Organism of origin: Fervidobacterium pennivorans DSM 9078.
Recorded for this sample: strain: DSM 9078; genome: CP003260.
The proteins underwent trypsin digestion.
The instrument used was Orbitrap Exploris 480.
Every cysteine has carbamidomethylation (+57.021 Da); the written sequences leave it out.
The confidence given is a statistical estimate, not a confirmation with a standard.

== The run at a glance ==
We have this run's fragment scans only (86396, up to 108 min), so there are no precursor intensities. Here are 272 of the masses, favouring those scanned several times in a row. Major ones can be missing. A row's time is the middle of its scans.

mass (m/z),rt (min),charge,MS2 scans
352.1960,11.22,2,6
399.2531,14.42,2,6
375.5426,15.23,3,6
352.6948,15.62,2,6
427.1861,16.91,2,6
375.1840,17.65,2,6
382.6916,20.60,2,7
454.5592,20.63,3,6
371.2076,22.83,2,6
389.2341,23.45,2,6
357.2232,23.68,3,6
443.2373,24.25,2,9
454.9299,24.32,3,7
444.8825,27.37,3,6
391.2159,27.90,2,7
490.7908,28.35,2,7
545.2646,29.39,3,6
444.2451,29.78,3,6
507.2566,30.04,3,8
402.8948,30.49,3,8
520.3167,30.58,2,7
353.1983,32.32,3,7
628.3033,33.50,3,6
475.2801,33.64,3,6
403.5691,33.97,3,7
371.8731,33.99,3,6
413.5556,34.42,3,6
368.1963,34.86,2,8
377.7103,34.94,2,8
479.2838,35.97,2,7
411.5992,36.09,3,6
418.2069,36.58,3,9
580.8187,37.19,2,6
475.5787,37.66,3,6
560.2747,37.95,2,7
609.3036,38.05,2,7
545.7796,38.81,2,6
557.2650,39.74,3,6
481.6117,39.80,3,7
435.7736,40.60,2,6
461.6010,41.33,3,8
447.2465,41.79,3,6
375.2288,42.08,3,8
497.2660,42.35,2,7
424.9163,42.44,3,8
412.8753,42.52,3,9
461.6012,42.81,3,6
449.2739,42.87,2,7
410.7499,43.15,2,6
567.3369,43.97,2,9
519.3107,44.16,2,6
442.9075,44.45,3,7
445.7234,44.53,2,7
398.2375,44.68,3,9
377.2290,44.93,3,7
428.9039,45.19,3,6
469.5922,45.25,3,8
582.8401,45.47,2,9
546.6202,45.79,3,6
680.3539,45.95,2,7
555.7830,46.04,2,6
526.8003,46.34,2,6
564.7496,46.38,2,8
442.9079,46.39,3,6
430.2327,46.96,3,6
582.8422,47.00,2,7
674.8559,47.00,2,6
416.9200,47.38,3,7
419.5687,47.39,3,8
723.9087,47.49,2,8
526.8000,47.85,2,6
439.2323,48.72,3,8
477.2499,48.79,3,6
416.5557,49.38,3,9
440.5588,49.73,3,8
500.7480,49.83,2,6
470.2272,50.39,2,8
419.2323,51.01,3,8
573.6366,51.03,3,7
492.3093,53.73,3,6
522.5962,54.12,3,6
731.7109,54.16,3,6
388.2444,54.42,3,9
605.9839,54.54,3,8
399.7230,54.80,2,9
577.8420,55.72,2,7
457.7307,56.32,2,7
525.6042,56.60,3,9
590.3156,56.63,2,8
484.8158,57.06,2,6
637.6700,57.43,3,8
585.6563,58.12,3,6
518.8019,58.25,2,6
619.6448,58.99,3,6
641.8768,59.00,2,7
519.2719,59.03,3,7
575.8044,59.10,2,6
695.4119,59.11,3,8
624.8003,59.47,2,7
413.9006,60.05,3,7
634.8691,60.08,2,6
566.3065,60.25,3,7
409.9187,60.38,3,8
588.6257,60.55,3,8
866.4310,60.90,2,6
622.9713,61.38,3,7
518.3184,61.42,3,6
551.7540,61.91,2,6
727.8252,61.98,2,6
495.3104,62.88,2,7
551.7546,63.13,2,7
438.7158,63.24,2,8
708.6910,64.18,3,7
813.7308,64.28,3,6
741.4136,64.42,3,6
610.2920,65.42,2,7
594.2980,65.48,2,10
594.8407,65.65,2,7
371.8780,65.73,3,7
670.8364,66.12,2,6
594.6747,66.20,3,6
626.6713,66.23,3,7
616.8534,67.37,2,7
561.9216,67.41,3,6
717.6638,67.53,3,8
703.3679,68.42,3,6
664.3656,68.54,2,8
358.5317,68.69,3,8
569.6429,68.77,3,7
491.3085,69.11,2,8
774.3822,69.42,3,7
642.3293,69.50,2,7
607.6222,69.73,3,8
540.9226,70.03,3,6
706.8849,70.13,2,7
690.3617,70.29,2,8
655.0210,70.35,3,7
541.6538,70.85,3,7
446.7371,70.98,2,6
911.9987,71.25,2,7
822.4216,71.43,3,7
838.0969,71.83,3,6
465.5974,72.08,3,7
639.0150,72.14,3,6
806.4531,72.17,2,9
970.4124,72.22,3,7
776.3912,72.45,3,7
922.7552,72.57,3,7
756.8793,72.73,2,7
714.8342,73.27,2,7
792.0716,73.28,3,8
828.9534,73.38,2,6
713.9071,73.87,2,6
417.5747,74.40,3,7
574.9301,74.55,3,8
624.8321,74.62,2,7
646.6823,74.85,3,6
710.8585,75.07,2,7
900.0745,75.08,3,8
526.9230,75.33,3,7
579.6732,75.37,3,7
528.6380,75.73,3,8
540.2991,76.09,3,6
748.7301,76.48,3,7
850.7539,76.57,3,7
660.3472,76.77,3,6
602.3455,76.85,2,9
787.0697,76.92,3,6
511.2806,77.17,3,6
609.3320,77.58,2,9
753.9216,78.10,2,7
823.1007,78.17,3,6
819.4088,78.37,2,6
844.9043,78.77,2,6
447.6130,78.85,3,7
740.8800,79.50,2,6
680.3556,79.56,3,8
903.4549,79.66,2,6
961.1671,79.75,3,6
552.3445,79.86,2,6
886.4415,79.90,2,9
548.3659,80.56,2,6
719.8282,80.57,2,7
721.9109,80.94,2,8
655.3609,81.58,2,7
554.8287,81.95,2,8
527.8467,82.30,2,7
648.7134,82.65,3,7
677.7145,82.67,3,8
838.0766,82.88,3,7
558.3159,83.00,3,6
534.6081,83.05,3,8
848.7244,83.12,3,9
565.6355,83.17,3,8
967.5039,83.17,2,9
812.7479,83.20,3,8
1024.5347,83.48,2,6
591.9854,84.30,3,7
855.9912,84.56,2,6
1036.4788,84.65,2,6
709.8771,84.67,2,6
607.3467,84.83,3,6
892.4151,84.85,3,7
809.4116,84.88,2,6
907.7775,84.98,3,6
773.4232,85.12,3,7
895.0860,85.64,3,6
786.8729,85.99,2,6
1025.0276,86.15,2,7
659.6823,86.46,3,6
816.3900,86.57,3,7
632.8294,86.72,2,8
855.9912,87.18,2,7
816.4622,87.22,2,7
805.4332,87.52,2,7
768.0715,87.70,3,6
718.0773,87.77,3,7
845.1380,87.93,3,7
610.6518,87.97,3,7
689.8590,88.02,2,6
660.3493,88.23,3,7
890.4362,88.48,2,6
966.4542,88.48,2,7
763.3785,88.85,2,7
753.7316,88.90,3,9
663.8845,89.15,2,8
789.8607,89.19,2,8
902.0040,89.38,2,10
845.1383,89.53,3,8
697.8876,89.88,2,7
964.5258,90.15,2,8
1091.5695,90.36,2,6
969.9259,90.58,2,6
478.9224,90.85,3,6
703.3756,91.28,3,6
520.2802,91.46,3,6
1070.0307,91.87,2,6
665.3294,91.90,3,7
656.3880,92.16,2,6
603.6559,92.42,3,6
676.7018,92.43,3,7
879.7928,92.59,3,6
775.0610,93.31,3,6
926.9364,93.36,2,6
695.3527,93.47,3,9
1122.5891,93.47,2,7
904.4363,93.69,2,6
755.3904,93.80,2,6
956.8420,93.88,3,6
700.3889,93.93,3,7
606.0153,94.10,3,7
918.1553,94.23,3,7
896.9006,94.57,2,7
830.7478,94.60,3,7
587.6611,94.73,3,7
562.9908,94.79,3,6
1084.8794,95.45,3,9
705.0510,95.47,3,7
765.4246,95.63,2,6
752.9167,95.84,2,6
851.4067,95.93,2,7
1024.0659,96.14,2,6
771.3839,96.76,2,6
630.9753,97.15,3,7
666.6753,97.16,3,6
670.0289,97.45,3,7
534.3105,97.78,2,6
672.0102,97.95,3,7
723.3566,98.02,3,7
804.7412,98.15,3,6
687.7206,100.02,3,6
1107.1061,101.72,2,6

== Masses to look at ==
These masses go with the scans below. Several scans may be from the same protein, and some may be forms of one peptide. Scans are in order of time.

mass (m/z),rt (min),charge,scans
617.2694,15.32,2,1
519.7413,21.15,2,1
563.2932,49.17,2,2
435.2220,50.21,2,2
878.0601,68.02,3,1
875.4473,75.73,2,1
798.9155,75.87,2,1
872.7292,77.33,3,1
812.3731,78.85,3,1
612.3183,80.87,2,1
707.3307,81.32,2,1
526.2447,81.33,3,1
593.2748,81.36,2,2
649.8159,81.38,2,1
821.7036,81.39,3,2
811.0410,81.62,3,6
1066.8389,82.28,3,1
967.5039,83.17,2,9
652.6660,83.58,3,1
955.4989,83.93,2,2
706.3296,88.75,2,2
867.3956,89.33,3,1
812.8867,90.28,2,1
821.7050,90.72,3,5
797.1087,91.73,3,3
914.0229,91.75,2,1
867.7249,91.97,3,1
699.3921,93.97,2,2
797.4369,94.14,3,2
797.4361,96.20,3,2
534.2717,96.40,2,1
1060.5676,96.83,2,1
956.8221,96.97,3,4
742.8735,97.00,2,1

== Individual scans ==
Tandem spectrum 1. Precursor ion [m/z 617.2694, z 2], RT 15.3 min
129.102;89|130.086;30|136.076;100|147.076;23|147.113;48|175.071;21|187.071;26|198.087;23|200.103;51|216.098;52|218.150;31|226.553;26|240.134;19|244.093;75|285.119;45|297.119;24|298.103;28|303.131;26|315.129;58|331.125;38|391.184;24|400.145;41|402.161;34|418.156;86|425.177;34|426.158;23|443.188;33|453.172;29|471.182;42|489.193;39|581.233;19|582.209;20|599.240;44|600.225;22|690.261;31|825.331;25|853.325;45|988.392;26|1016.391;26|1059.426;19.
Ions assigned:
m/z 147.113: y1
m/z 218.150: y2
m/z 690.261: b6
m/z 853.325: b7
m/z 1016.391: b8
m/z 129.102: y1-H2O
m/z 130.086: y1-NH3
m/z 1059.426: y9-H2O
m/z 825.331: a7
m/z 988.392: a8
m/z 136.076: imm. Y
Best hit: RDNGSCYYAK
Match confidence: fairly confident, 85%

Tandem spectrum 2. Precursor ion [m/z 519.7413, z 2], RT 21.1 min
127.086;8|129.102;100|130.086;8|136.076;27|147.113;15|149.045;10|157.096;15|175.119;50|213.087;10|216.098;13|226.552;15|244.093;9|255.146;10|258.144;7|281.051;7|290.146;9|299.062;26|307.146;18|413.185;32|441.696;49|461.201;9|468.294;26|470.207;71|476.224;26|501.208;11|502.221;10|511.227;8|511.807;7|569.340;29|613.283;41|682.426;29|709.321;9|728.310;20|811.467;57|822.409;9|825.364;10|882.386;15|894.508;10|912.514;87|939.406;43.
Ions assigned:
m/z 175.119: y1
m/z 290.146: y2
m/z 476.224: y3
m/z 613.283: y4
m/z 307.146: y4^2
m/z 728.310: y5
m/z 825.364: y6
m/z 413.185: y6^2
m/z 882.386: y7
m/z 441.696: y7^2
m/z 939.406: y8
m/z 470.207: y8^2
m/z 157.096: b2
m/z 461.201: y8-H2O^2
m/z 129.102: a2
m/z 511.227: prec-NH3^2
m/z 213.087: internal-PD
Best hit: VGGPDHWDR
Match confidence: confident, 99%

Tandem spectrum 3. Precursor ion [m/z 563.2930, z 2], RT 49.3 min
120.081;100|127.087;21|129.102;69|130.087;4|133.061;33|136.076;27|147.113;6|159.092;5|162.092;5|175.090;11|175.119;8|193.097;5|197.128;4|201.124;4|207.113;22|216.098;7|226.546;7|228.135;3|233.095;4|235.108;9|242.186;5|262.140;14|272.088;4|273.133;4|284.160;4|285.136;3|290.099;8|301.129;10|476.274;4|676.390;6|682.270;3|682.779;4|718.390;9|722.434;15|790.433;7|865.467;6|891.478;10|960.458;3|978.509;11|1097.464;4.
Ions assigned:
m/z 262.140: y2
m/z 476.274: y4
m/z 676.390: y6
m/z 790.433: y7
m/z 891.478: y8
m/z 978.509: y9
m/z 235.108: b2
m/z 207.113: a2
m/z 120.081: imm. F
Best hit: FSTNLSTLKD
Match confidence: confident, 99%

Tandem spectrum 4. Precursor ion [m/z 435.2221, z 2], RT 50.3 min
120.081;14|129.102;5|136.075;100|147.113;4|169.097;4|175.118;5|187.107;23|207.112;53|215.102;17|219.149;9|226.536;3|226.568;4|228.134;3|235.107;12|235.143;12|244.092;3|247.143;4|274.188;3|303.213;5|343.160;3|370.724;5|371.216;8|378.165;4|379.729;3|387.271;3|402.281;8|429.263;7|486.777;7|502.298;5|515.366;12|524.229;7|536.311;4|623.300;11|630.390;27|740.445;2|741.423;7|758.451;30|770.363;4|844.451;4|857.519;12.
Ions assigned:
m/z 175.118: y1
m/z 524.229: y4
m/z 623.300: y5
m/z 770.363: y6
m/z 247.143: b2
m/z 219.149: a2
m/z 120.081: imm. F
Best hit: VFVSMMR
Match confidence: leaning, 65%

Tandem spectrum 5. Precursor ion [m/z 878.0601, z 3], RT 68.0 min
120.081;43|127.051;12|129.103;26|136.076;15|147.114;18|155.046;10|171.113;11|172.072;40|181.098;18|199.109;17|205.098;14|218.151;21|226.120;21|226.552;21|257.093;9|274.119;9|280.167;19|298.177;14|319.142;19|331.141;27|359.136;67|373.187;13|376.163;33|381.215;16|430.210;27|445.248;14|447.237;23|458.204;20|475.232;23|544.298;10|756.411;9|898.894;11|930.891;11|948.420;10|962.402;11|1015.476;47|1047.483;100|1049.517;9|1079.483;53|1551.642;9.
Ions assigned:
m/z 147.114: y1
m/z 218.151: y2
m/z 381.215: y3
m/z 962.402: y8
m/z 930.891: y15^2
m/z 1079.483: y18^2
m/z 172.072: b2
m/z 319.142: b3
m/z 376.163: b4
m/z 475.232: b5
m/z 129.103: y1-H2O
m/z 898.894: y15-CH4SO^2
m/z 1047.483: y18-CH4SO^2
m/z 155.046: b2-NH3
m/z 359.136: b4-NH3
m/z 458.204: b5-NH3
m/z 447.237: a5
m/z 171.113: internal-PT-CO
m/z 181.098: internal-PT-H2O
m/z 199.109: internal-PT
m/z 205.098: internal-FG
m/z 280.167: internal-VPT-H2O
m/z 298.177: internal-VPT
m/z 445.248: internal-PTVF
m/z 120.081: imm. F
m/z 136.076: imm. Y
Best hit: GNFGVPTVFVSM[+15.9949]M[+15.9949]RDNGSCYYAK
Match confidence: fairly confident, 90%

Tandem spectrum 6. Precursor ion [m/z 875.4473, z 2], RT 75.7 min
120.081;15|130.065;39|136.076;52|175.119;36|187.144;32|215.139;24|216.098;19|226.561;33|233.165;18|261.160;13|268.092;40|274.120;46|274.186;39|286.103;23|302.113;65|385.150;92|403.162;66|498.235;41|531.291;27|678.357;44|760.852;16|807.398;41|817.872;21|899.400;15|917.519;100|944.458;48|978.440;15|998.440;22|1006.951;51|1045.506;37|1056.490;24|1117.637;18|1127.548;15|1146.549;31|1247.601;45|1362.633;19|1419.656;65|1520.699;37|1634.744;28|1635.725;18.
Ions assigned:
m/z 175.119: y1
m/z 917.519: y9
m/z 1117.637: y11
m/z 136.076: imm. Y
Best hit: APYDGESIPGGYAIALR
Match confidence: tentative, 60%

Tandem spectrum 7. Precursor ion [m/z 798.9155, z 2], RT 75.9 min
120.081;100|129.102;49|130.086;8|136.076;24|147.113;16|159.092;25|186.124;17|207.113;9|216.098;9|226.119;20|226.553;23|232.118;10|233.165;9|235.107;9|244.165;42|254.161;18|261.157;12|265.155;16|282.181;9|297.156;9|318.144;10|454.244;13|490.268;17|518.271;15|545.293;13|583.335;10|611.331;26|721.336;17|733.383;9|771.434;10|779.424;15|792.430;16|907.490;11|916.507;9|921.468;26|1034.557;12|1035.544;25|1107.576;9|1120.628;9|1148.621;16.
Ions assigned:
m/z 265.155: y2
m/z 490.268: y4
m/z 733.383: y6
m/z 1034.557: y9
m/z 235.107: b2
m/z 1107.576: b10
m/z 318.144: b3-H2O
m/z 545.293: b10-H2O^2
m/z 207.113: a2
m/z 120.081: imm. F
Best hit: FSTNLSTLKDPQFV
Match confidence: leaning, 80%

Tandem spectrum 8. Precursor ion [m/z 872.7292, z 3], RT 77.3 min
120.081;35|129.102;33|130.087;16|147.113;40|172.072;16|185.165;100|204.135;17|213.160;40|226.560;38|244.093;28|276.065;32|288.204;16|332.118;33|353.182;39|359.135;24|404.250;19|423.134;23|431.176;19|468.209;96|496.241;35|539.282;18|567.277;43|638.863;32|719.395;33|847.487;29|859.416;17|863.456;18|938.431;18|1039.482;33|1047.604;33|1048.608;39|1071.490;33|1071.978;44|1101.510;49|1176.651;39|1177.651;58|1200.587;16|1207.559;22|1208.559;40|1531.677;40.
Ions assigned:
m/z 147.113: y1
m/z 1071.490: y18^2
m/z 172.072: b2
m/z 129.102: y1-H2O
m/z 130.087: y1-NH3
m/z 1039.482: y18-CH4SO^2
m/z 359.135: b4-NH3
m/z 120.081: imm. F
Best hit: GNFGVPTVFVSM[+15.9949]MRDNGSCYYAK
Match confidence: doubtful, 35%
Other possibilities: GNFGVPTVFVSMM[+15.9949]RDNGSCYYAK (doubtful, 20%)
Positional isomers that this scan does not fully resolve.

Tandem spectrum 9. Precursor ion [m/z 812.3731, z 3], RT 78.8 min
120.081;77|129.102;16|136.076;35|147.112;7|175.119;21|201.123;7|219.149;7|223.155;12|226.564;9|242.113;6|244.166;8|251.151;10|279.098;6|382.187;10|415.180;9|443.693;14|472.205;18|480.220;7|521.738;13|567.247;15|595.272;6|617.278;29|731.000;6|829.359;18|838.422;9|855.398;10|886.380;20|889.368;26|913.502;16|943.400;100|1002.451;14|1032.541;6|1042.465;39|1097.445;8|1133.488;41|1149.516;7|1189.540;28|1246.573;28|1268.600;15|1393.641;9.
Ions assigned:
m/z 175.119: y1
m/z 480.220: y3
m/z 617.278: y4
m/z 829.359: y6
m/z 415.180: y6^2
m/z 886.380: y7
m/z 443.693: y7^2
m/z 943.400: y8
m/z 472.205: y8^2
m/z 1042.465: y9
m/z 521.738: y9^2
m/z 1189.540: y10
m/z 595.272: y10^2
m/z 731.000: y19^3
m/z 382.187: b3
m/z 855.398: b8
m/z 1133.488: b10
m/z 567.247: b10^2
m/z 1246.573: b11
m/z 1393.641: b12
m/z 223.155: internal-HI-CO
m/z 251.151: internal-HI
m/z 279.098: internal-YD
m/z 120.081: imm. F
m/z 136.076: imm. Y
Best hit: FPHIDSGTYDIFVGGPDHW[+3.9949]DR
Match confidence: fairly confident, 90%

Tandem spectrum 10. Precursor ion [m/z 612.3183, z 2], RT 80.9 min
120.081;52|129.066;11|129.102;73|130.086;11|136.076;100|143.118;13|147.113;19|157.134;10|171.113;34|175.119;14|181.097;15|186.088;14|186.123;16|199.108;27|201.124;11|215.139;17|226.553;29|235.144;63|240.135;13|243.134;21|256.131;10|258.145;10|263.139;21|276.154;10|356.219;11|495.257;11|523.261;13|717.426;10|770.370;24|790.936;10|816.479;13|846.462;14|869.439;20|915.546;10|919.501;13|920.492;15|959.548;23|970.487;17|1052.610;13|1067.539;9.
Ions assigned:
m/z 175.119: y1
m/z 770.370: y6
m/z 869.439: y7
m/z 970.487: y8
m/z 1067.539: y9
m/z 129.102: a2
m/z 120.081: imm. F
Best hit: GVPTVFVSMMR
Match confidence: fairly confident, 90%

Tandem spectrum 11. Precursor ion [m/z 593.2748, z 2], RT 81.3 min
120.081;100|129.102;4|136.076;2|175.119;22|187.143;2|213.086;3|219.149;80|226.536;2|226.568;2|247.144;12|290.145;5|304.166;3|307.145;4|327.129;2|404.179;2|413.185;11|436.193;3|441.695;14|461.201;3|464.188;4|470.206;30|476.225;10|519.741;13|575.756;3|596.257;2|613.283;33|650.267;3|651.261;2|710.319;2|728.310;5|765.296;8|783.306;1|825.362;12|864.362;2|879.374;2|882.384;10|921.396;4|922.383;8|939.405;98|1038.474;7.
Against scan 2, this peptide measures about 147.07 Da heavier. Shared peaks include that scan's y4, y5, y6, y6^2, y7, y7^2, y8 and y8^2. Shifted by that mass: that scan's b2 to 304.166 (b3 here).
Ions assigned:
m/z 175.119: y1
m/z 290.145: y2
m/z 476.225: y3
m/z 613.283: y4
m/z 728.310: y5
m/z 825.362: y6
m/z 413.185: y6^2
m/z 882.384: y7
m/z 441.695: y7^2
m/z 939.405: y8
m/z 470.206: y8^2
m/z 1038.474: y9
m/z 519.741: y9^2
m/z 247.144: b2
m/z 304.166: b3
m/z 710.319: b7
m/z 596.257: y4-NH3
m/z 404.179: y6-H2O^2
m/z 921.396: y8-H2O
m/z 922.383: y8-NH3
m/z 461.201: y8-H2O^2
m/z 219.149: a2
m/z 213.086: internal-PD
m/z 327.129: internal-GGPD
m/z 120.081: imm. F
Best hit: FVGGPDHWDR
Match confidence: confident, 99%

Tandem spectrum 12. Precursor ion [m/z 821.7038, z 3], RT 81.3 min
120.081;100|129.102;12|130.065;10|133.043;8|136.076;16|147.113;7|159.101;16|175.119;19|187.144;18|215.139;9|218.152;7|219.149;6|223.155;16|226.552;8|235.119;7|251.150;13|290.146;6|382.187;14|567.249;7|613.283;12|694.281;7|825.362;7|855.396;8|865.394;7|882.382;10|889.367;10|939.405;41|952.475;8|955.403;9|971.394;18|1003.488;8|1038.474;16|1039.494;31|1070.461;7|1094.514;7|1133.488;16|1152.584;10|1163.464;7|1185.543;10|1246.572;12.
Ions assigned: no assignments
Best hit: unknown

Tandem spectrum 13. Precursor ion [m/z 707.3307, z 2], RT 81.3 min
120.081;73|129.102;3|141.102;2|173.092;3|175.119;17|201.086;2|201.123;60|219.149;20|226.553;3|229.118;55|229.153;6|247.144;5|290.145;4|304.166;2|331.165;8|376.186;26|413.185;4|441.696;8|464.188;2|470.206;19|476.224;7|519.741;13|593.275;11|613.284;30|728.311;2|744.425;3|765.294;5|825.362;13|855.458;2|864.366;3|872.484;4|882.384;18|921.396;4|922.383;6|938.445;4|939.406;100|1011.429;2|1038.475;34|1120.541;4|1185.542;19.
Relative to scan 11, the neutral mass is about 228.11 Da heavier. Shared peaks include that scan's y6, y6^2, y7, y7^2, y8, y8^2, y9 and y9^2. Shifted by that mass: that scan's b7 to 938.445 (b9 here).
Ions assigned:
m/z 175.119: y1
m/z 290.145: y2
m/z 476.224: y3
m/z 613.284: y4
m/z 728.311: y5
m/z 825.362: y6
m/z 413.185: y6^2
m/z 882.384: y7
m/z 441.696: y7^2
m/z 939.406: y8
m/z 470.206: y8^2
m/z 1038.475: y9
m/z 519.741: y9^2
m/z 1185.542: y10
m/z 593.275: y10^2
m/z 229.118: b2
m/z 376.186: b3
m/z 938.445: b9
m/z 864.366: y7-H2O
m/z 921.396: y8-H2O
m/z 922.383: y8-NH3
m/z 201.123: a2
m/z 219.149: internal-FV-CO
m/z 247.144: internal-FV
m/z 304.166: internal-FVG
m/z 120.081: imm. F
Best hit: DIFVGGPDHWDR
Match confidence: confident, 99%

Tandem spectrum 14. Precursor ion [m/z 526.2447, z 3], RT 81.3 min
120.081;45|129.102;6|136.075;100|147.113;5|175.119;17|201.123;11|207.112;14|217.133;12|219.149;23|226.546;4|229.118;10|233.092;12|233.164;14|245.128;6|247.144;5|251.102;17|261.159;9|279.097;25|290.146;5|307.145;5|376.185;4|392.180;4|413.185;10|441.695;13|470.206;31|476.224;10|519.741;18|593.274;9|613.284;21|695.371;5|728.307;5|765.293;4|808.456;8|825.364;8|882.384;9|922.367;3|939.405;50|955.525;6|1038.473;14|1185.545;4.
Relative to scan 13, this peptide measures about 163.07 Da heavier. Shared peaks include scan 13's y7, y7^2, y8, y8^2, y9, y9^2, y10 and y10^2. Shifted by that mass: scan 13's b2 to 392.180 (b3 here).
Ions assigned:
m/z 175.119: y1
m/z 290.146: y2
m/z 476.224: y3
m/z 613.284: y4
m/z 307.145: y4^2
m/z 728.307: y5
m/z 825.364: y6
m/z 413.185: y6^2
m/z 882.384: y7
m/z 441.695: y7^2
m/z 939.405: y8
m/z 470.206: y8^2
m/z 1038.473: y9
m/z 519.741: y9^2
m/z 1185.545: y10
m/z 593.274: y10^2
m/z 279.097: b2
m/z 392.180: b3
m/z 251.102: a2
m/z 201.123: internal-DI-CO
m/z 219.149: internal-FV-CO
m/z 229.118: internal-DI
m/z 233.164: internal-IF-CO
m/z 247.144: internal-FV
m/z 261.159: internal-IF
m/z 376.185: internal-DIF
m/z 120.081: imm. F
m/z 136.075: imm. Y
Best hit: YDIFVGGPDHWDR
Match confidence: confident, 99%

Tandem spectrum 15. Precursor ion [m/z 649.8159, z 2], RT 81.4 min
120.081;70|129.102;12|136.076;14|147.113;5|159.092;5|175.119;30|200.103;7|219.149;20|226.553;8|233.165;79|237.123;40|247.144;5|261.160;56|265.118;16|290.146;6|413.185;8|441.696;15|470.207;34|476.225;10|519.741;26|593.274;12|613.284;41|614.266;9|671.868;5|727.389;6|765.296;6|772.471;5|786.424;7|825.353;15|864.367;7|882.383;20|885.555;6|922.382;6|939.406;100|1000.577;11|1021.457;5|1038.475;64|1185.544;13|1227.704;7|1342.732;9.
Against scan 11, the neutral mass is about 113.08 Da heavier. Recurring here: scan 11's y4, y6^2, y7, y7^2, y8, y8^2, y9 and y9^2.
Ions assigned:
m/z 175.119: y1
m/z 290.146: y2
m/z 476.225: y3
m/z 613.284: y4
m/z 413.185: y6^2
m/z 882.383: y7
m/z 441.696: y7^2
m/z 939.406: y8
m/z 470.207: y8^2
m/z 1038.475: y9
m/z 519.741: y9^2
m/z 1185.544: y10
m/z 593.274: y10^2
m/z 261.160: b2
m/z 864.367: y7-H2O
m/z 922.382: y8-NH3
m/z 1021.457: y9-NH3
m/z 233.165: a2
m/z 219.149: internal-FV-CO
m/z 247.144: internal-FV
m/z 120.081: imm. F
m/z 159.092: imm. W
Best hit: IFVGGPDHWDR
Match confidence: confident, 99%

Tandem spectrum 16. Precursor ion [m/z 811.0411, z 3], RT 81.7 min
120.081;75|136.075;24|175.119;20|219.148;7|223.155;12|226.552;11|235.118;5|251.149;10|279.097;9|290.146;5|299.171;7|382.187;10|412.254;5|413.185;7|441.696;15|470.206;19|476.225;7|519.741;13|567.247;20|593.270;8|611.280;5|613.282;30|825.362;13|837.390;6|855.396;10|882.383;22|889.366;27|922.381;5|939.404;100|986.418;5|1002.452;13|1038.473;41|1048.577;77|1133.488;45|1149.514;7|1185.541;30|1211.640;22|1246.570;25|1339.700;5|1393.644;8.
Against scan 9, the neutral mass is about 4.00 Da lighter. The peaks in common include that scan's b3, b8, b10, b10^2, b11, b12 and y1. Moved by the same mass, divided by the ion's charge: that scan's y3 to 476.225, y4 to 613.282, y6 to 825.362, y6^2 to 413.185, y7 to 882.383.
Ions assigned:
m/z 175.119: y1
m/z 290.146: y2
m/z 476.225: y3
m/z 613.282: y4
m/z 825.362: y6
m/z 413.185: y6^2
m/z 882.383: y7
m/z 441.696: y7^2
m/z 939.404: y8
m/z 470.206: y8^2
m/z 1038.473: y9
m/z 519.741: y9^2
m/z 1185.541: y10
m/z 593.270: y10^2
m/z 382.187: b3
m/z 855.396: b8
m/z 1133.488: b10
m/z 567.247: b10^2
m/z 1246.570: b11
m/z 1393.644: b12
m/z 922.381: y8-NH3
m/z 837.390: b8-H2O
m/z 223.155: internal-HI-CO
m/z 235.118: internal-PH
m/z 251.149: internal-HI
m/z 279.097: internal-YD
m/z 120.081: imm. F
m/z 136.075: imm. Y
Best hit: FPHIDSGTYDIFVGGPDHWDR
Match confidence: confident, 99%
Further peaks fit a co-eluting peptide: LGIQYPALTTNYLR (2+, m/z 811.95): b4 412.254, y9 1048.577, y10 1211.640, y11 1339.700

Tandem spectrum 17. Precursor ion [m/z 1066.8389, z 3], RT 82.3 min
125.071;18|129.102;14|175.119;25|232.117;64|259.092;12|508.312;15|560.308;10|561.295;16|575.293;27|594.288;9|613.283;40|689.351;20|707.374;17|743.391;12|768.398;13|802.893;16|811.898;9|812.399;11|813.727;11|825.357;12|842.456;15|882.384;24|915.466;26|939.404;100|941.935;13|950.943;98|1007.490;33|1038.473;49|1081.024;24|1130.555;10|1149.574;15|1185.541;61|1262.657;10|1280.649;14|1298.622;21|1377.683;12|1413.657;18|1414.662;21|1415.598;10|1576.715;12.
Relative to scan 16, the neutral mass is about 767.39 Da heavier. Recurring here: that scan's y1, y4, y6, y7, y8, y9 and y10. Moved by the same mass, divided by the ion's charge: that scan's b3 to 1149.574 (b11 here), b10^2 to 950.943 (b18^2 here).
Ions assigned:
m/z 175.119: y1
m/z 613.283: y4
m/z 825.357: y6
m/z 882.384: y7
m/z 939.404: y8
m/z 1038.473: y9
m/z 1185.541: y10
m/z 1298.622: y11
m/z 1413.657: y12
m/z 1576.715: y13
m/z 768.398: b8
m/z 915.466: b9
m/z 1149.574: b11
m/z 575.293: b11^2
m/z 1262.657: b12
m/z 1377.683: b13
m/z 689.351: b13^2
m/z 811.898: b16^2
m/z 950.943: b18^2
m/z 1007.490: b19^2
m/z 1081.024: b20^2
m/z 1130.555: b21^2
m/z 594.288: b7-H2O
m/z 802.893: b16-H2O^2
m/z 941.935: b18-H2O^2
m/z 812.399: b16^2+i
m/z 1414.662: y12+i
Best hit: TGPDGIARFPHIDSGTYDIFVGGPDHWDR
Match confidence: confident, 99%

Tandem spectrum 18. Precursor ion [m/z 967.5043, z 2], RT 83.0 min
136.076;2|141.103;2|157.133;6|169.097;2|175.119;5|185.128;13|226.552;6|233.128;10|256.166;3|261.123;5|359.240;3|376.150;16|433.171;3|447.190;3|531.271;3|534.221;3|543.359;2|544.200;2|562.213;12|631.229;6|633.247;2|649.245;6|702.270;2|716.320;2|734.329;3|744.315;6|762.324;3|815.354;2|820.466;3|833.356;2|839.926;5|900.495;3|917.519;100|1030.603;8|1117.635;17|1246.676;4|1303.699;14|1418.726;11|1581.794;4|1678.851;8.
Ions assigned:
m/z 175.119: y1
m/z 359.240: y3
m/z 543.359: y5
m/z 820.466: y8
m/z 917.519: y9
m/z 1030.603: y10
m/z 1117.635: y11
m/z 1246.676: y12
m/z 1303.699: y13
m/z 1418.726: y14
m/z 1581.794: y15
m/z 1678.851: y16
m/z 839.926: y16^2
m/z 185.128: b2
m/z 256.166: b3
m/z 900.495: y9-NH3
m/z 157.133: a2
m/z 141.103: internal-AP-CO
m/z 169.097: internal-AP
m/z 233.128: internal-PY-CO
m/z 261.123: internal-PY
m/z 376.150: internal-PYD
m/z 433.171: internal-PYDG
m/z 447.190: internal-APYD
m/z 562.213: internal-PYDGE
m/z 649.245: internal-PYDGES
m/z 136.076: imm. Y
Best hit: ALAPYDGESIPGGYAIALR
Match confidence: confident, 99%

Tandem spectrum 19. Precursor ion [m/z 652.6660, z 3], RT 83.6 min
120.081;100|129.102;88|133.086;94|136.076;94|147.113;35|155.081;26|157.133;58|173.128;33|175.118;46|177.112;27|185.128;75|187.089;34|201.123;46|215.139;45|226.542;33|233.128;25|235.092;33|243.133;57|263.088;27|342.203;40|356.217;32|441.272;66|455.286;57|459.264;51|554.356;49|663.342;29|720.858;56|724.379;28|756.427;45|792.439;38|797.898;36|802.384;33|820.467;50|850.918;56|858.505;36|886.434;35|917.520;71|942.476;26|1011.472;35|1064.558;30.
Ions assigned:
m/z 175.118: y1
m/z 820.467: y8
m/z 917.520: y9
m/z 459.264: y9^2
m/z 663.342: y13^2
m/z 720.858: y14^2
m/z 802.384: y15^2
m/z 850.918: y16^2
m/z 886.434: y17^2
m/z 185.128: b2
m/z 157.133: a2
m/z 136.076: imm. Y
Best hit: ALAPYDGESIPGGYAIALR with a sodium ion in place of a proton (+21.982 Da); the site is not settled
Match confidence: tentative, 40%

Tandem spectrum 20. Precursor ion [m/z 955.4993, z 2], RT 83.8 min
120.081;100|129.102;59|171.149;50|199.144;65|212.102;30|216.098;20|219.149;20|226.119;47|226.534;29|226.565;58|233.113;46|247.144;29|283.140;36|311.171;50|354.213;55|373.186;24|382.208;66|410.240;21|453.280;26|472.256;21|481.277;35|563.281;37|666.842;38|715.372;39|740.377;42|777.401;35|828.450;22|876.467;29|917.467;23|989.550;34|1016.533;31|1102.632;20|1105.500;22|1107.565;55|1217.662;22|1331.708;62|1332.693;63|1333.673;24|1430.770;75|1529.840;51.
Ions assigned:
m/z 233.113: y2
m/z 563.281: b5
m/z 1107.565: b10
m/z 666.842: b12^2
m/z 740.377: b13^2
m/z 373.186: internal-PQF
m/z 472.256: internal-PQFV
m/z 120.081: imm. F
Best hit: FSTNLSTLKDPQFVVVD
Match confidence: fairly confident, 85%

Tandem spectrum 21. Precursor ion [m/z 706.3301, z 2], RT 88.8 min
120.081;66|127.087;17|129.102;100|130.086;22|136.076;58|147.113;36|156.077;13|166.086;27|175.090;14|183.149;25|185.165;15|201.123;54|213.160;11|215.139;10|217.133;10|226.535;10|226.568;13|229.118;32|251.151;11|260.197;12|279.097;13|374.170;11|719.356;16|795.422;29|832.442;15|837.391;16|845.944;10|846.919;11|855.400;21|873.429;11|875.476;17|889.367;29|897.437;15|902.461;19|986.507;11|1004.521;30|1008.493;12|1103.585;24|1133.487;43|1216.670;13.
Compared with scan 16, this peptide measures about 1019.46 Da lighter. Recurring here: scan 16's b8 and b10. Moved by the same mass: scan 16's y10 to 166.086 (y1 here).
Ions assigned:
m/z 166.086: y1
m/z 855.400: b8
m/z 1133.487: b10
m/z 837.391: b8-H2O
m/z 217.133: a2
m/z 120.081: imm. F
m/z 136.076: imm. Y
Best hit: FPHIDSGTYDIF
Match confidence: leaning, 75%

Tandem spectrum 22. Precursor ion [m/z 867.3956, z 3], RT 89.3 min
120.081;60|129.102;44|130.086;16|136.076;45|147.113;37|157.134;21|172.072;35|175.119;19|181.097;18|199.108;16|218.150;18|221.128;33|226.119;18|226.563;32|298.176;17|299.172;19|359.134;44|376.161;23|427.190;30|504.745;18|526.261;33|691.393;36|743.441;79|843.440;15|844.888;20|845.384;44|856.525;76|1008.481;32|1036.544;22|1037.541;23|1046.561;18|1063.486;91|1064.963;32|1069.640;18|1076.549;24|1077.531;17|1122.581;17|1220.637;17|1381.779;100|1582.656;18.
Compared with scan 5, the neutral mass is about 31.99 Da lighter. Shared peaks include scan 5's b2, b4, y1 and y2. Shifted by that mass, divided by the ion's charge: scan 5's y18^2 to 1063.486.
Ions assigned:
m/z 147.113: y1
m/z 218.150: y2
m/z 1582.656: y13
m/z 1063.486: y18^2
m/z 172.072: b2
m/z 376.161: b4
m/z 129.102: y1-H2O
m/z 130.086: y1-NH3
m/z 359.134: b4-NH3
m/z 298.176: internal-VPT
m/z 120.081: imm. F
m/z 136.076: imm. Y
Best hit: GNFGVPTVFVSMMRDNGSCYYAK
Match confidence: fairly confident, 90%
Further peaks fit a co-eluting peptide: ALNGGFTTVM[+15.9949]IVPGSANVIGGQGAIIK (3+, m/z 867.81): b3 299.172, y8 743.441, y9 856.525, b10 1008.481, y11 1069.640, b12 1220.637, y15 1381.779

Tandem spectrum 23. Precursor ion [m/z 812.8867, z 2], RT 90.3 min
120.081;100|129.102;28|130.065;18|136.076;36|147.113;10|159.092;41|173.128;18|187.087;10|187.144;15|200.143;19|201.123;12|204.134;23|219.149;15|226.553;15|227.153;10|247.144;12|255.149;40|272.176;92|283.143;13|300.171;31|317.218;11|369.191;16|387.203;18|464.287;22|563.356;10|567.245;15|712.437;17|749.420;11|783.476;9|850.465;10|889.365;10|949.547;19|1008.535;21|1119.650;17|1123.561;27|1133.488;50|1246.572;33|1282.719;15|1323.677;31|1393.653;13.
Compared with scan 16, this peptide measures about 806.34 Da lighter. The peaks in common include that scan's b10, b10^2, b11 and b12.
Ions assigned:
m/z 1133.488: b10
m/z 567.245: b10^2
m/z 1246.572: b11
m/z 1393.653: b12
m/z 120.081: imm. F
m/z 136.076: imm. Y
Best hit: FPHIDSGTYDIFVGG
Match confidence: tentative, 55%

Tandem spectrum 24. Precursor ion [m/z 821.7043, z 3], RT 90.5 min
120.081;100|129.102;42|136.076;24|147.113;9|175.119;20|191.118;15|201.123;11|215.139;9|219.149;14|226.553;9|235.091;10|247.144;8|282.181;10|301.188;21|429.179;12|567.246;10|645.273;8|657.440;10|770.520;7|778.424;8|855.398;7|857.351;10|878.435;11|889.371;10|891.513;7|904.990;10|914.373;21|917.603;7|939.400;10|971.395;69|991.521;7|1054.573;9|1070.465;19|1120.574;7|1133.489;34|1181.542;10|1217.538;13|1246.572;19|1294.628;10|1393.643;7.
Ions assigned:
m/z 175.119: y1
m/z 645.273: y4
m/z 857.351: y6
m/z 429.179: y6^2
m/z 914.373: y7
m/z 971.395: y8
m/z 1070.465: y9
m/z 1217.538: y10
m/z 855.398: b8
m/z 1133.489: b10
m/z 567.246: b10^2
m/z 1246.572: b11
m/z 1393.643: b12
m/z 219.149: internal-FV-CO
m/z 247.144: internal-FV
m/z 120.081: imm. F
m/z 136.076: imm. Y
Best hit: FPHIDSGTYDIFVGGPDHW[+31.9898]DR
Match confidence: tentative, 40%

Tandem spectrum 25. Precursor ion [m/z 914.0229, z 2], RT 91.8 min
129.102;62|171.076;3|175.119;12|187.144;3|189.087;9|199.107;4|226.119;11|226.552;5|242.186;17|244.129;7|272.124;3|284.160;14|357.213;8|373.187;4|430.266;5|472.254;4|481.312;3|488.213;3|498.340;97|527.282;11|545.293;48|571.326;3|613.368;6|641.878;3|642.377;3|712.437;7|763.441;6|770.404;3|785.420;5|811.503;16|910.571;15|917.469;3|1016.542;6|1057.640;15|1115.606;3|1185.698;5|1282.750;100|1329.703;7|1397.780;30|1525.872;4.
Ions assigned:
m/z 175.119: y1
m/z 498.340: y4
m/z 613.368: y5
m/z 712.437: y6
m/z 811.503: y7
m/z 910.571: y8
m/z 1057.640: y9
m/z 1185.698: y10
m/z 1282.750: y11
m/z 641.878: y11^2
m/z 1397.780: y12
m/z 1525.872: y13
m/z 763.441: y13^2
m/z 189.087: b2
m/z 430.266: b4
m/z 545.293: b5
m/z 770.404: b7
m/z 917.469: b8
m/z 1016.542: b9
m/z 1115.606: b10
m/z 1329.703: b12
m/z 481.312: y4-NH3
m/z 171.076: b2-H2O
m/z 284.160: b3-H2O
m/z 527.282: b5-H2O
m/z 226.119: internal-PQ
m/z 242.186: internal-LK
m/z 244.129: internal-KD
m/z 357.213: internal-LKD
m/z 373.187: internal-PQF
m/z 472.254: internal-PQFV
m/z 488.213: internal-DPQF
m/z 571.326: internal-PQFVV
m/z 642.377: y11^2+i
Best hit: STLKDPQFVVVDPLLR
Match confidence: confident, 99%

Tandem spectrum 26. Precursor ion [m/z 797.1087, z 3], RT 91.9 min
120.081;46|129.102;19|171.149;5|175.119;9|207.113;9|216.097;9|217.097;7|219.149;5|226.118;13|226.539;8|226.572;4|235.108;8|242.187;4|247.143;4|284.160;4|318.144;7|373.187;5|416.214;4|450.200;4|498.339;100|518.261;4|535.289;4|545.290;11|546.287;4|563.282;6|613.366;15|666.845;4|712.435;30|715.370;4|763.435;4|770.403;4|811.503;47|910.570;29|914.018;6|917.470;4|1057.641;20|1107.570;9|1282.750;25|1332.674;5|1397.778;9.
Compared with scan 20, this peptide measures about 479.32 Da heavier. The peaks in common include that scan's b5, b10 and b12^2. Shifted by that mass: scan 20's y2 to 712.435 (y6 here).
Ions assigned:
m/z 175.119: y1
m/z 498.339: y4
m/z 613.366: y5
m/z 712.435: y6
m/z 811.503: y7
m/z 910.570: y8
m/z 1057.641: y9
m/z 1282.750: y11
m/z 1397.778: y12
m/z 763.435: y13^2
m/z 914.018: y16^2
m/z 235.108: b2
m/z 450.200: b4
m/z 563.282: b5
m/z 1107.570: b10
m/z 1332.674: b12
m/z 666.845: b12^2
m/z 217.097: b2-H2O
m/z 318.144: b3-H2O
m/z 207.113: a2
m/z 535.289: a5
m/z 216.097: internal-TN
m/z 219.149: internal-FV-CO
m/z 226.118: internal-PQ
m/z 242.187: internal-LK
m/z 247.143: internal-FV
m/z 373.187: internal-PQF
m/z 416.214: internal-STNL
m/z 120.081: imm. F
Best hit: FSTNLSTLKDPQFVVVDPLLR
Match confidence: confident, 99%

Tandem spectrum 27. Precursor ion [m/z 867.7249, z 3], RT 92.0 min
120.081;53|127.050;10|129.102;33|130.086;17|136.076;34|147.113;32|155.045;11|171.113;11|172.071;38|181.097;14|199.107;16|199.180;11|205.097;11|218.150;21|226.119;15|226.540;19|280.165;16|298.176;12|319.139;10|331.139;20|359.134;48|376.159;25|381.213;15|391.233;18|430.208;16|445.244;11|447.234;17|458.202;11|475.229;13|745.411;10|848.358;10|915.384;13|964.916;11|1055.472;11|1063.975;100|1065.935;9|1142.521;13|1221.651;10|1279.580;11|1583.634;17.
Against scan 22, this peptide measures about 0.99 Da heavier. The peaks in common include that scan's b2, b4, y1 and y2. Moved by the same mass, divided by the ion's charge: scan 22's y13 to 1583.634, y18^2 to 1063.975.
Ions assigned:
m/z 147.113: y1
m/z 218.150: y2
m/z 381.213: y3
m/z 848.358: y7
m/z 1583.634: y13
m/z 915.384: y15^2
m/z 964.916: y16^2
m/z 1063.975: y18^2
m/z 172.071: b2
m/z 319.139: b3
m/z 376.159: b4
m/z 475.229: b5
m/z 129.102: y1-H2O
m/z 130.086: y1-NH3
m/z 155.045: b2-NH3
m/z 359.134: b4-NH3
m/z 458.202: b5-NH3
m/z 447.234: a5
m/z 171.113: internal-PT-CO
m/z 181.097: internal-PT-H2O
m/z 199.107: internal-PT
m/z 205.097: internal-FG
m/z 280.165: internal-VPT-H2O
m/z 298.176: internal-VPT
m/z 445.244: internal-PTVF
m/z 120.081: imm. F
m/z 136.076: imm. Y
Best hit: GNFGVPTVFVSMMRDN[+0.9840]GSCYYAK
Match confidence: fairly confident, 90%

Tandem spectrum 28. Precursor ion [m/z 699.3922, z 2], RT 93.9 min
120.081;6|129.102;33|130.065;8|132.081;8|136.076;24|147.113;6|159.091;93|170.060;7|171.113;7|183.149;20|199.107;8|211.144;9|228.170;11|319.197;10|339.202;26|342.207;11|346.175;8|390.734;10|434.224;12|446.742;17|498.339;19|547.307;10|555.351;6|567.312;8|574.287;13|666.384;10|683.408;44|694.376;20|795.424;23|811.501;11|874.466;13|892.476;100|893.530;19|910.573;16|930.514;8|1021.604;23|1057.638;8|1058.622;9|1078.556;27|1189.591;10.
Against scan 25, the neutral mass is about 429.26 Da lighter. Recurring here: that scan's y4, y7, y8 and y9.
Ions assigned:
m/z 498.339: y4
m/z 811.501: y7
m/z 910.573: y8
m/z 1057.638: y9
m/z 893.530: y8-NH3
m/z 120.081: imm. F
Best hit: DPQFVVVDPLLR
Match confidence: fairly confident, 90%
Further peaks fit a co-eluting peptide: VKIDVQPLQWPTFLDATK (3+, m/z 700.39): y1 147.113, b2 228.170, y3 319.197, y4 434.224, y5 547.307, b5 555.351, b6 683.408, y6 694.376, y7 795.424, y8 892.476, b9 1021.604, y9 1078.556

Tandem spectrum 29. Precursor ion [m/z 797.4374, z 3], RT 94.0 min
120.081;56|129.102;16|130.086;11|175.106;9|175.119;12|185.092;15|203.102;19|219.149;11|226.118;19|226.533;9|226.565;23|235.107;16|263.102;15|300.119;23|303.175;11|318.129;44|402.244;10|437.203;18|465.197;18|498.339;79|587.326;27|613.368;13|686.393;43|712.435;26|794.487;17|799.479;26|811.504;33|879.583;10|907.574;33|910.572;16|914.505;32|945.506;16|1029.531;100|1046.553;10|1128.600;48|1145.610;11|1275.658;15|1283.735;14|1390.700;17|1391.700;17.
Against scan 26, the neutral mass is about 0.99 Da heavier. Recurring here: that scan's b2, y1, y4, y5, y6, y7 and y8. Moved by the same mass: that scan's y11 to 1283.735.
Ions assigned:
m/z 175.119: y1
m/z 498.339: y4
m/z 613.368: y5
m/z 712.435: y6
m/z 811.504: y7
m/z 910.572: y8
m/z 1283.735: y11
m/z 235.107: b2
m/z 120.081: imm. F
Best hit: FSTNLSTLKDPQ[+0.9840]FVVVDPLLR
Match confidence: fairly confident, 85%

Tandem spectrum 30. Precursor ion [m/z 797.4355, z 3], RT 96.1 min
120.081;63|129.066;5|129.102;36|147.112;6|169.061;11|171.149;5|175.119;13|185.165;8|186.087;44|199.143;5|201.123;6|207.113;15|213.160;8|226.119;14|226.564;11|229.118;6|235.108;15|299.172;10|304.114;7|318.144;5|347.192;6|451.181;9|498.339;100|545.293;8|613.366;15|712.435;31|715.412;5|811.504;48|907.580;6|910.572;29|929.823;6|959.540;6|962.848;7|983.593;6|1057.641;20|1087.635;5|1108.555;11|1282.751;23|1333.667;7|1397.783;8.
The same precursor as scan 29, but 2 min later. A modification may sit on another residue here, which would move the fragments between the two sites. Shared peaks include scan 29's b2, y1, y4, y5, y6, y7 and y8.
Ions assigned:
m/z 175.119: y1
m/z 498.339: y4
m/z 613.366: y5
m/z 712.435: y6
m/z 811.504: y7
m/z 910.572: y8
m/z 1057.641: y9
m/z 1282.751: y11
m/z 1397.783: y12
m/z 235.108: b2
m/z 451.181: b4
m/z 1108.555: b10
m/z 1333.667: b12
m/z 318.144: b3-H2O
m/z 207.113: a2
m/z 171.149: internal-VV-CO
m/z 199.143: internal-VV
m/z 201.123: internal-LS
m/z 226.119: internal-PQ
m/z 229.118: internal-N[+0.9840]L
m/z 304.114: internal-STN[+0.9840]
m/z 120.081: imm. F
Best hit: FSTN[+0.9840]LSTLKDPQFVVVDPLLR
Match confidence: confident, 98%

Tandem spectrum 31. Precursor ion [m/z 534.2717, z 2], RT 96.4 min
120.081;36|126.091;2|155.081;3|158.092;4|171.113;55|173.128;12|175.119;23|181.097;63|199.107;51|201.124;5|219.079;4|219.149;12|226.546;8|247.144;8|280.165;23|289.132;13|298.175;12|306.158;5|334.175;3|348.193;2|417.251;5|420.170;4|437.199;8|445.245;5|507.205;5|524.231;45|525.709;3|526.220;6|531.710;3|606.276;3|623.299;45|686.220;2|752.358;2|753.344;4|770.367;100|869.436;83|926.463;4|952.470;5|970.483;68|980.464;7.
Against scan 10, the neutral mass is about 156.09 Da lighter. Shared peaks include that scan's y1, y6, y7 and y8.
Ions assigned:
m/z 175.119: y1
m/z 306.158: y2
m/z 437.199: y3
m/z 524.231: y4
m/z 623.299: y5
m/z 770.367: y6
m/z 869.436: y7
m/z 970.483: y8
m/z 199.107: b2
m/z 298.175: b3
m/z 445.245: b4
m/z 158.092: y1-NH3
m/z 289.132: y2-NH3
m/z 420.170: y3-NH3
m/z 507.205: y4-NH3
m/z 606.276: y5-NH3
m/z 752.358: y6-H2O
m/z 753.344: y6-NH3
m/z 952.470: y8-H2O
m/z 181.097: b2-H2O
m/z 280.165: b3-H2O
m/z 171.113: a2
m/z 417.251: a4
m/z 173.128: internal-TV-CO
m/z 201.124: internal-TV
m/z 219.079: internal-SM
m/z 219.149: internal-VF-CO
m/z 247.144: internal-VF
m/z 334.175: internal-FVS
m/z 348.193: internal-TVF
m/z 120.081: imm. F
Best hit: PTVFVSMMR
Match confidence: confident, 99%

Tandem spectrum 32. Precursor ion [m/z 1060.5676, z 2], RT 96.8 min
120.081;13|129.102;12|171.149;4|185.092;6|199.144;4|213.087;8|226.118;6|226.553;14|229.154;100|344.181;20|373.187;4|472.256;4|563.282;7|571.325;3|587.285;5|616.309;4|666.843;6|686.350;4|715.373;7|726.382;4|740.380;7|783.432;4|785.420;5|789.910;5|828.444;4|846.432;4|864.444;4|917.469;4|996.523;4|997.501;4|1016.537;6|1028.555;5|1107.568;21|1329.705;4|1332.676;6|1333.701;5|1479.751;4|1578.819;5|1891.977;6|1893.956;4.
Compared with scan 20, this peptide measures about 210.14 Da heavier. The peaks in common include scan 20's b5, b10, b12^2 and b13^2.
Ions assigned:
m/z 229.154: y2
m/z 344.181: y3
m/z 563.282: b5
m/z 864.444: b8
m/z 1107.568: b10
m/z 1332.676: b12
m/z 666.843: b12^2
m/z 1479.751: b13
m/z 740.380: b13^2
m/z 1578.819: b14
m/z 789.910: b14^2
m/z 1891.977: b17
m/z 846.432: b8-H2O
m/z 171.149: internal-VV-CO
m/z 185.092: internal-DP-CO
m/z 199.144: internal-VV
m/z 213.087: internal-DP
m/z 226.118: internal-PQ
m/z 373.187: internal-PQF
m/z 472.256: internal-PQFV
m/z 571.325: internal-PQFVV
m/z 120.081: imm. F
Best hit: FSTNLSTLKDPQFVVVDPL
Match confidence: fairly confident, 90%

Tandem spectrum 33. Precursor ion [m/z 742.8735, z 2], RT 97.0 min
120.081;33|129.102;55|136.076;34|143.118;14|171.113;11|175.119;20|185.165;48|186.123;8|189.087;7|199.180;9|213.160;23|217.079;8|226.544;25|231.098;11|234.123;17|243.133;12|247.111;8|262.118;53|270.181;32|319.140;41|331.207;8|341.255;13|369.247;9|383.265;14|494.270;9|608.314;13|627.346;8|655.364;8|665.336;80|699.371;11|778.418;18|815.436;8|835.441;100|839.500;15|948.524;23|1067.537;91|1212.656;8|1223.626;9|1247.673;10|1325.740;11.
Ions assigned:
m/z 175.119: y1
m/z 1067.537: y9
m/z 1223.626: y11
m/z 262.118: b2
m/z 319.140: b3
m/z 234.123: a2
m/z 120.081: imm. F
Best hit: NFGVPTVFVSMMR
Match confidence: tentative, 55%

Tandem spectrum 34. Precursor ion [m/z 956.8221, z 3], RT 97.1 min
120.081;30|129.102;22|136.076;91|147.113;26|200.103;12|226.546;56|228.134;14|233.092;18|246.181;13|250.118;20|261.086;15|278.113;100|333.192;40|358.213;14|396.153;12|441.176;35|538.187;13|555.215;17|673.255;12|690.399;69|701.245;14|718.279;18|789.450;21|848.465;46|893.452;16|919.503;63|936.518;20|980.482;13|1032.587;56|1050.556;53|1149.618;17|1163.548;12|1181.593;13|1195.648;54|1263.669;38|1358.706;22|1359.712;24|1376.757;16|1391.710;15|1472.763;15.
Ions assigned:
m/z 147.113: y1
m/z 246.181: y2
m/z 789.450: y7
m/z 936.518: y8
m/z 1050.556: y9
m/z 1149.618: y10
m/z 1263.669: y11
m/z 1376.757: y12
m/z 200.103: b2
m/z 893.452: b9
m/z 980.482: b10
m/z 129.102: y1-H2O
m/z 120.081: imm. F
Best hit: QASFVGFGVSPDATQLNVNFNSTLQVK
Match confidence: fairly confident, 90%
Further peaks fit a co-eluting peptide: YNYNYYLAGTPFIWK (2+, m/z 956.97): b2 278.113, y2 333.192, b3 441.176, y5 690.399, b5 718.279, y7 848.465, y8 919.503, y9 1032.587, y10 1195.648, y11 1358.706, y12 1472.763

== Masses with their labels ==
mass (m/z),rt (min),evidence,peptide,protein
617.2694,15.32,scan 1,RDNGSCYYAK,fls
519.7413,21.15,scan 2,VGGPDHWDR,fls
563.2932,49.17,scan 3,FSTNLSTLKD,fls
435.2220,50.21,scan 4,VFVSMMR (uncertain),"fls, if the peptide is right"
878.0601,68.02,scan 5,GNFGVPTVFVSM[+15.9949]M[+15.9949]RDNGSCYYAK,fls
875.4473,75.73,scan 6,APYDGESIPGGYAIALR (uncertain),"fls, if the peptide is right"
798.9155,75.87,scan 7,FSTNLSTLKDPQFV (uncertain),"fls, if the peptide is right"
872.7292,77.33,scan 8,GNFGVPTVFVSM[+15.9949]MRDNGSCYYAK (only a guess),"fls, if the peptide is right"
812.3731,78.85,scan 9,FPHIDSGTYDIFVGGPDHW[+3.9949]DR,fls
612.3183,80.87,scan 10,GVPTVFVSMMR,fls
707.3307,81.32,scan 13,DIFVGGPDHWDR,fls
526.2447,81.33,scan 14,YDIFVGGPDHWDR,fls
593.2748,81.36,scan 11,FVGGPDHWDR,fls
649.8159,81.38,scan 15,IFVGGPDHWDR,fls
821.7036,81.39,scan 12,no label,-
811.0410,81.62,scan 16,FPHIDSGTYDIFVGGPDHWDR,fls
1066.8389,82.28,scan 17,TGPDGIARFPHIDSGTYDIFVGGPDHWDR,fls
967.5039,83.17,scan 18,ALAPYDGESIPGGYAIALR,fls
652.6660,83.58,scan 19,ALAPYDGESIPGGYAIALR with a sodium ion in place of a proton (+21.982 Da); the site is not settled (only a guess),"fls, if the peptide is right"
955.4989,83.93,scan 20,FSTNLSTLKDPQFVVVD,fls
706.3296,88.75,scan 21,FPHIDSGTYDIF (uncertain),"fls, if the peptide is right"
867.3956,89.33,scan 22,GNFGVPTVFVSMMRDNGSCYYAK,fls
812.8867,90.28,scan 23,FPHIDSGTYDIFVGG (uncertain),"fls, if the peptide is right"
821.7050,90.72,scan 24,FPHIDSGTYDIFVGGPDHW[+31.9898]DR (only a guess),"fls, if the peptide is right"
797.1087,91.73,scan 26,FSTNLSTLKDPQFVVVDPLLR,fls
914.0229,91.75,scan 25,STLKDPQFVVVDPLLR,fls
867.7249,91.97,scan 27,GNFGVPTVFVSMMRDN[+0.9840]GSCYYAK,fls
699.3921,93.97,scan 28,DPQFVVVDPLLR,fls
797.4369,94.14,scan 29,FSTNLSTLKDPQ[+0.9840]FVVVDPLLR,fls
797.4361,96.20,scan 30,FSTN[+0.9840]LSTLKDPQFVVVDPLLR,fls
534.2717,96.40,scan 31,PTVFVSMMR,fls
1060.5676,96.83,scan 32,FSTNLSTLKDPQFVVVDPL,fls
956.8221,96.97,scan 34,QASFVGFGVSPDATQLNVNFNSTLQVK,fls
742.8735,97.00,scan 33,NFGVPTVFVSMMR (uncertain),"fls, if the peptide is right"

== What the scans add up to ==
- Scans 1, 2, 3, 5, 9, 10, 11, 13, 14, 15, 16, 17, 18, 20, 22, 25, 26, 27, 28, 29, 30, 31, 32 and 34: 19 peptides of Fervidolysin (fls, Q93LQ6). These scans cover residues 487-557 and 563-610 of its 699 residues. Scans 4, 6, 7, 8, 19, 21, 23, 24 and 33 may belong here too.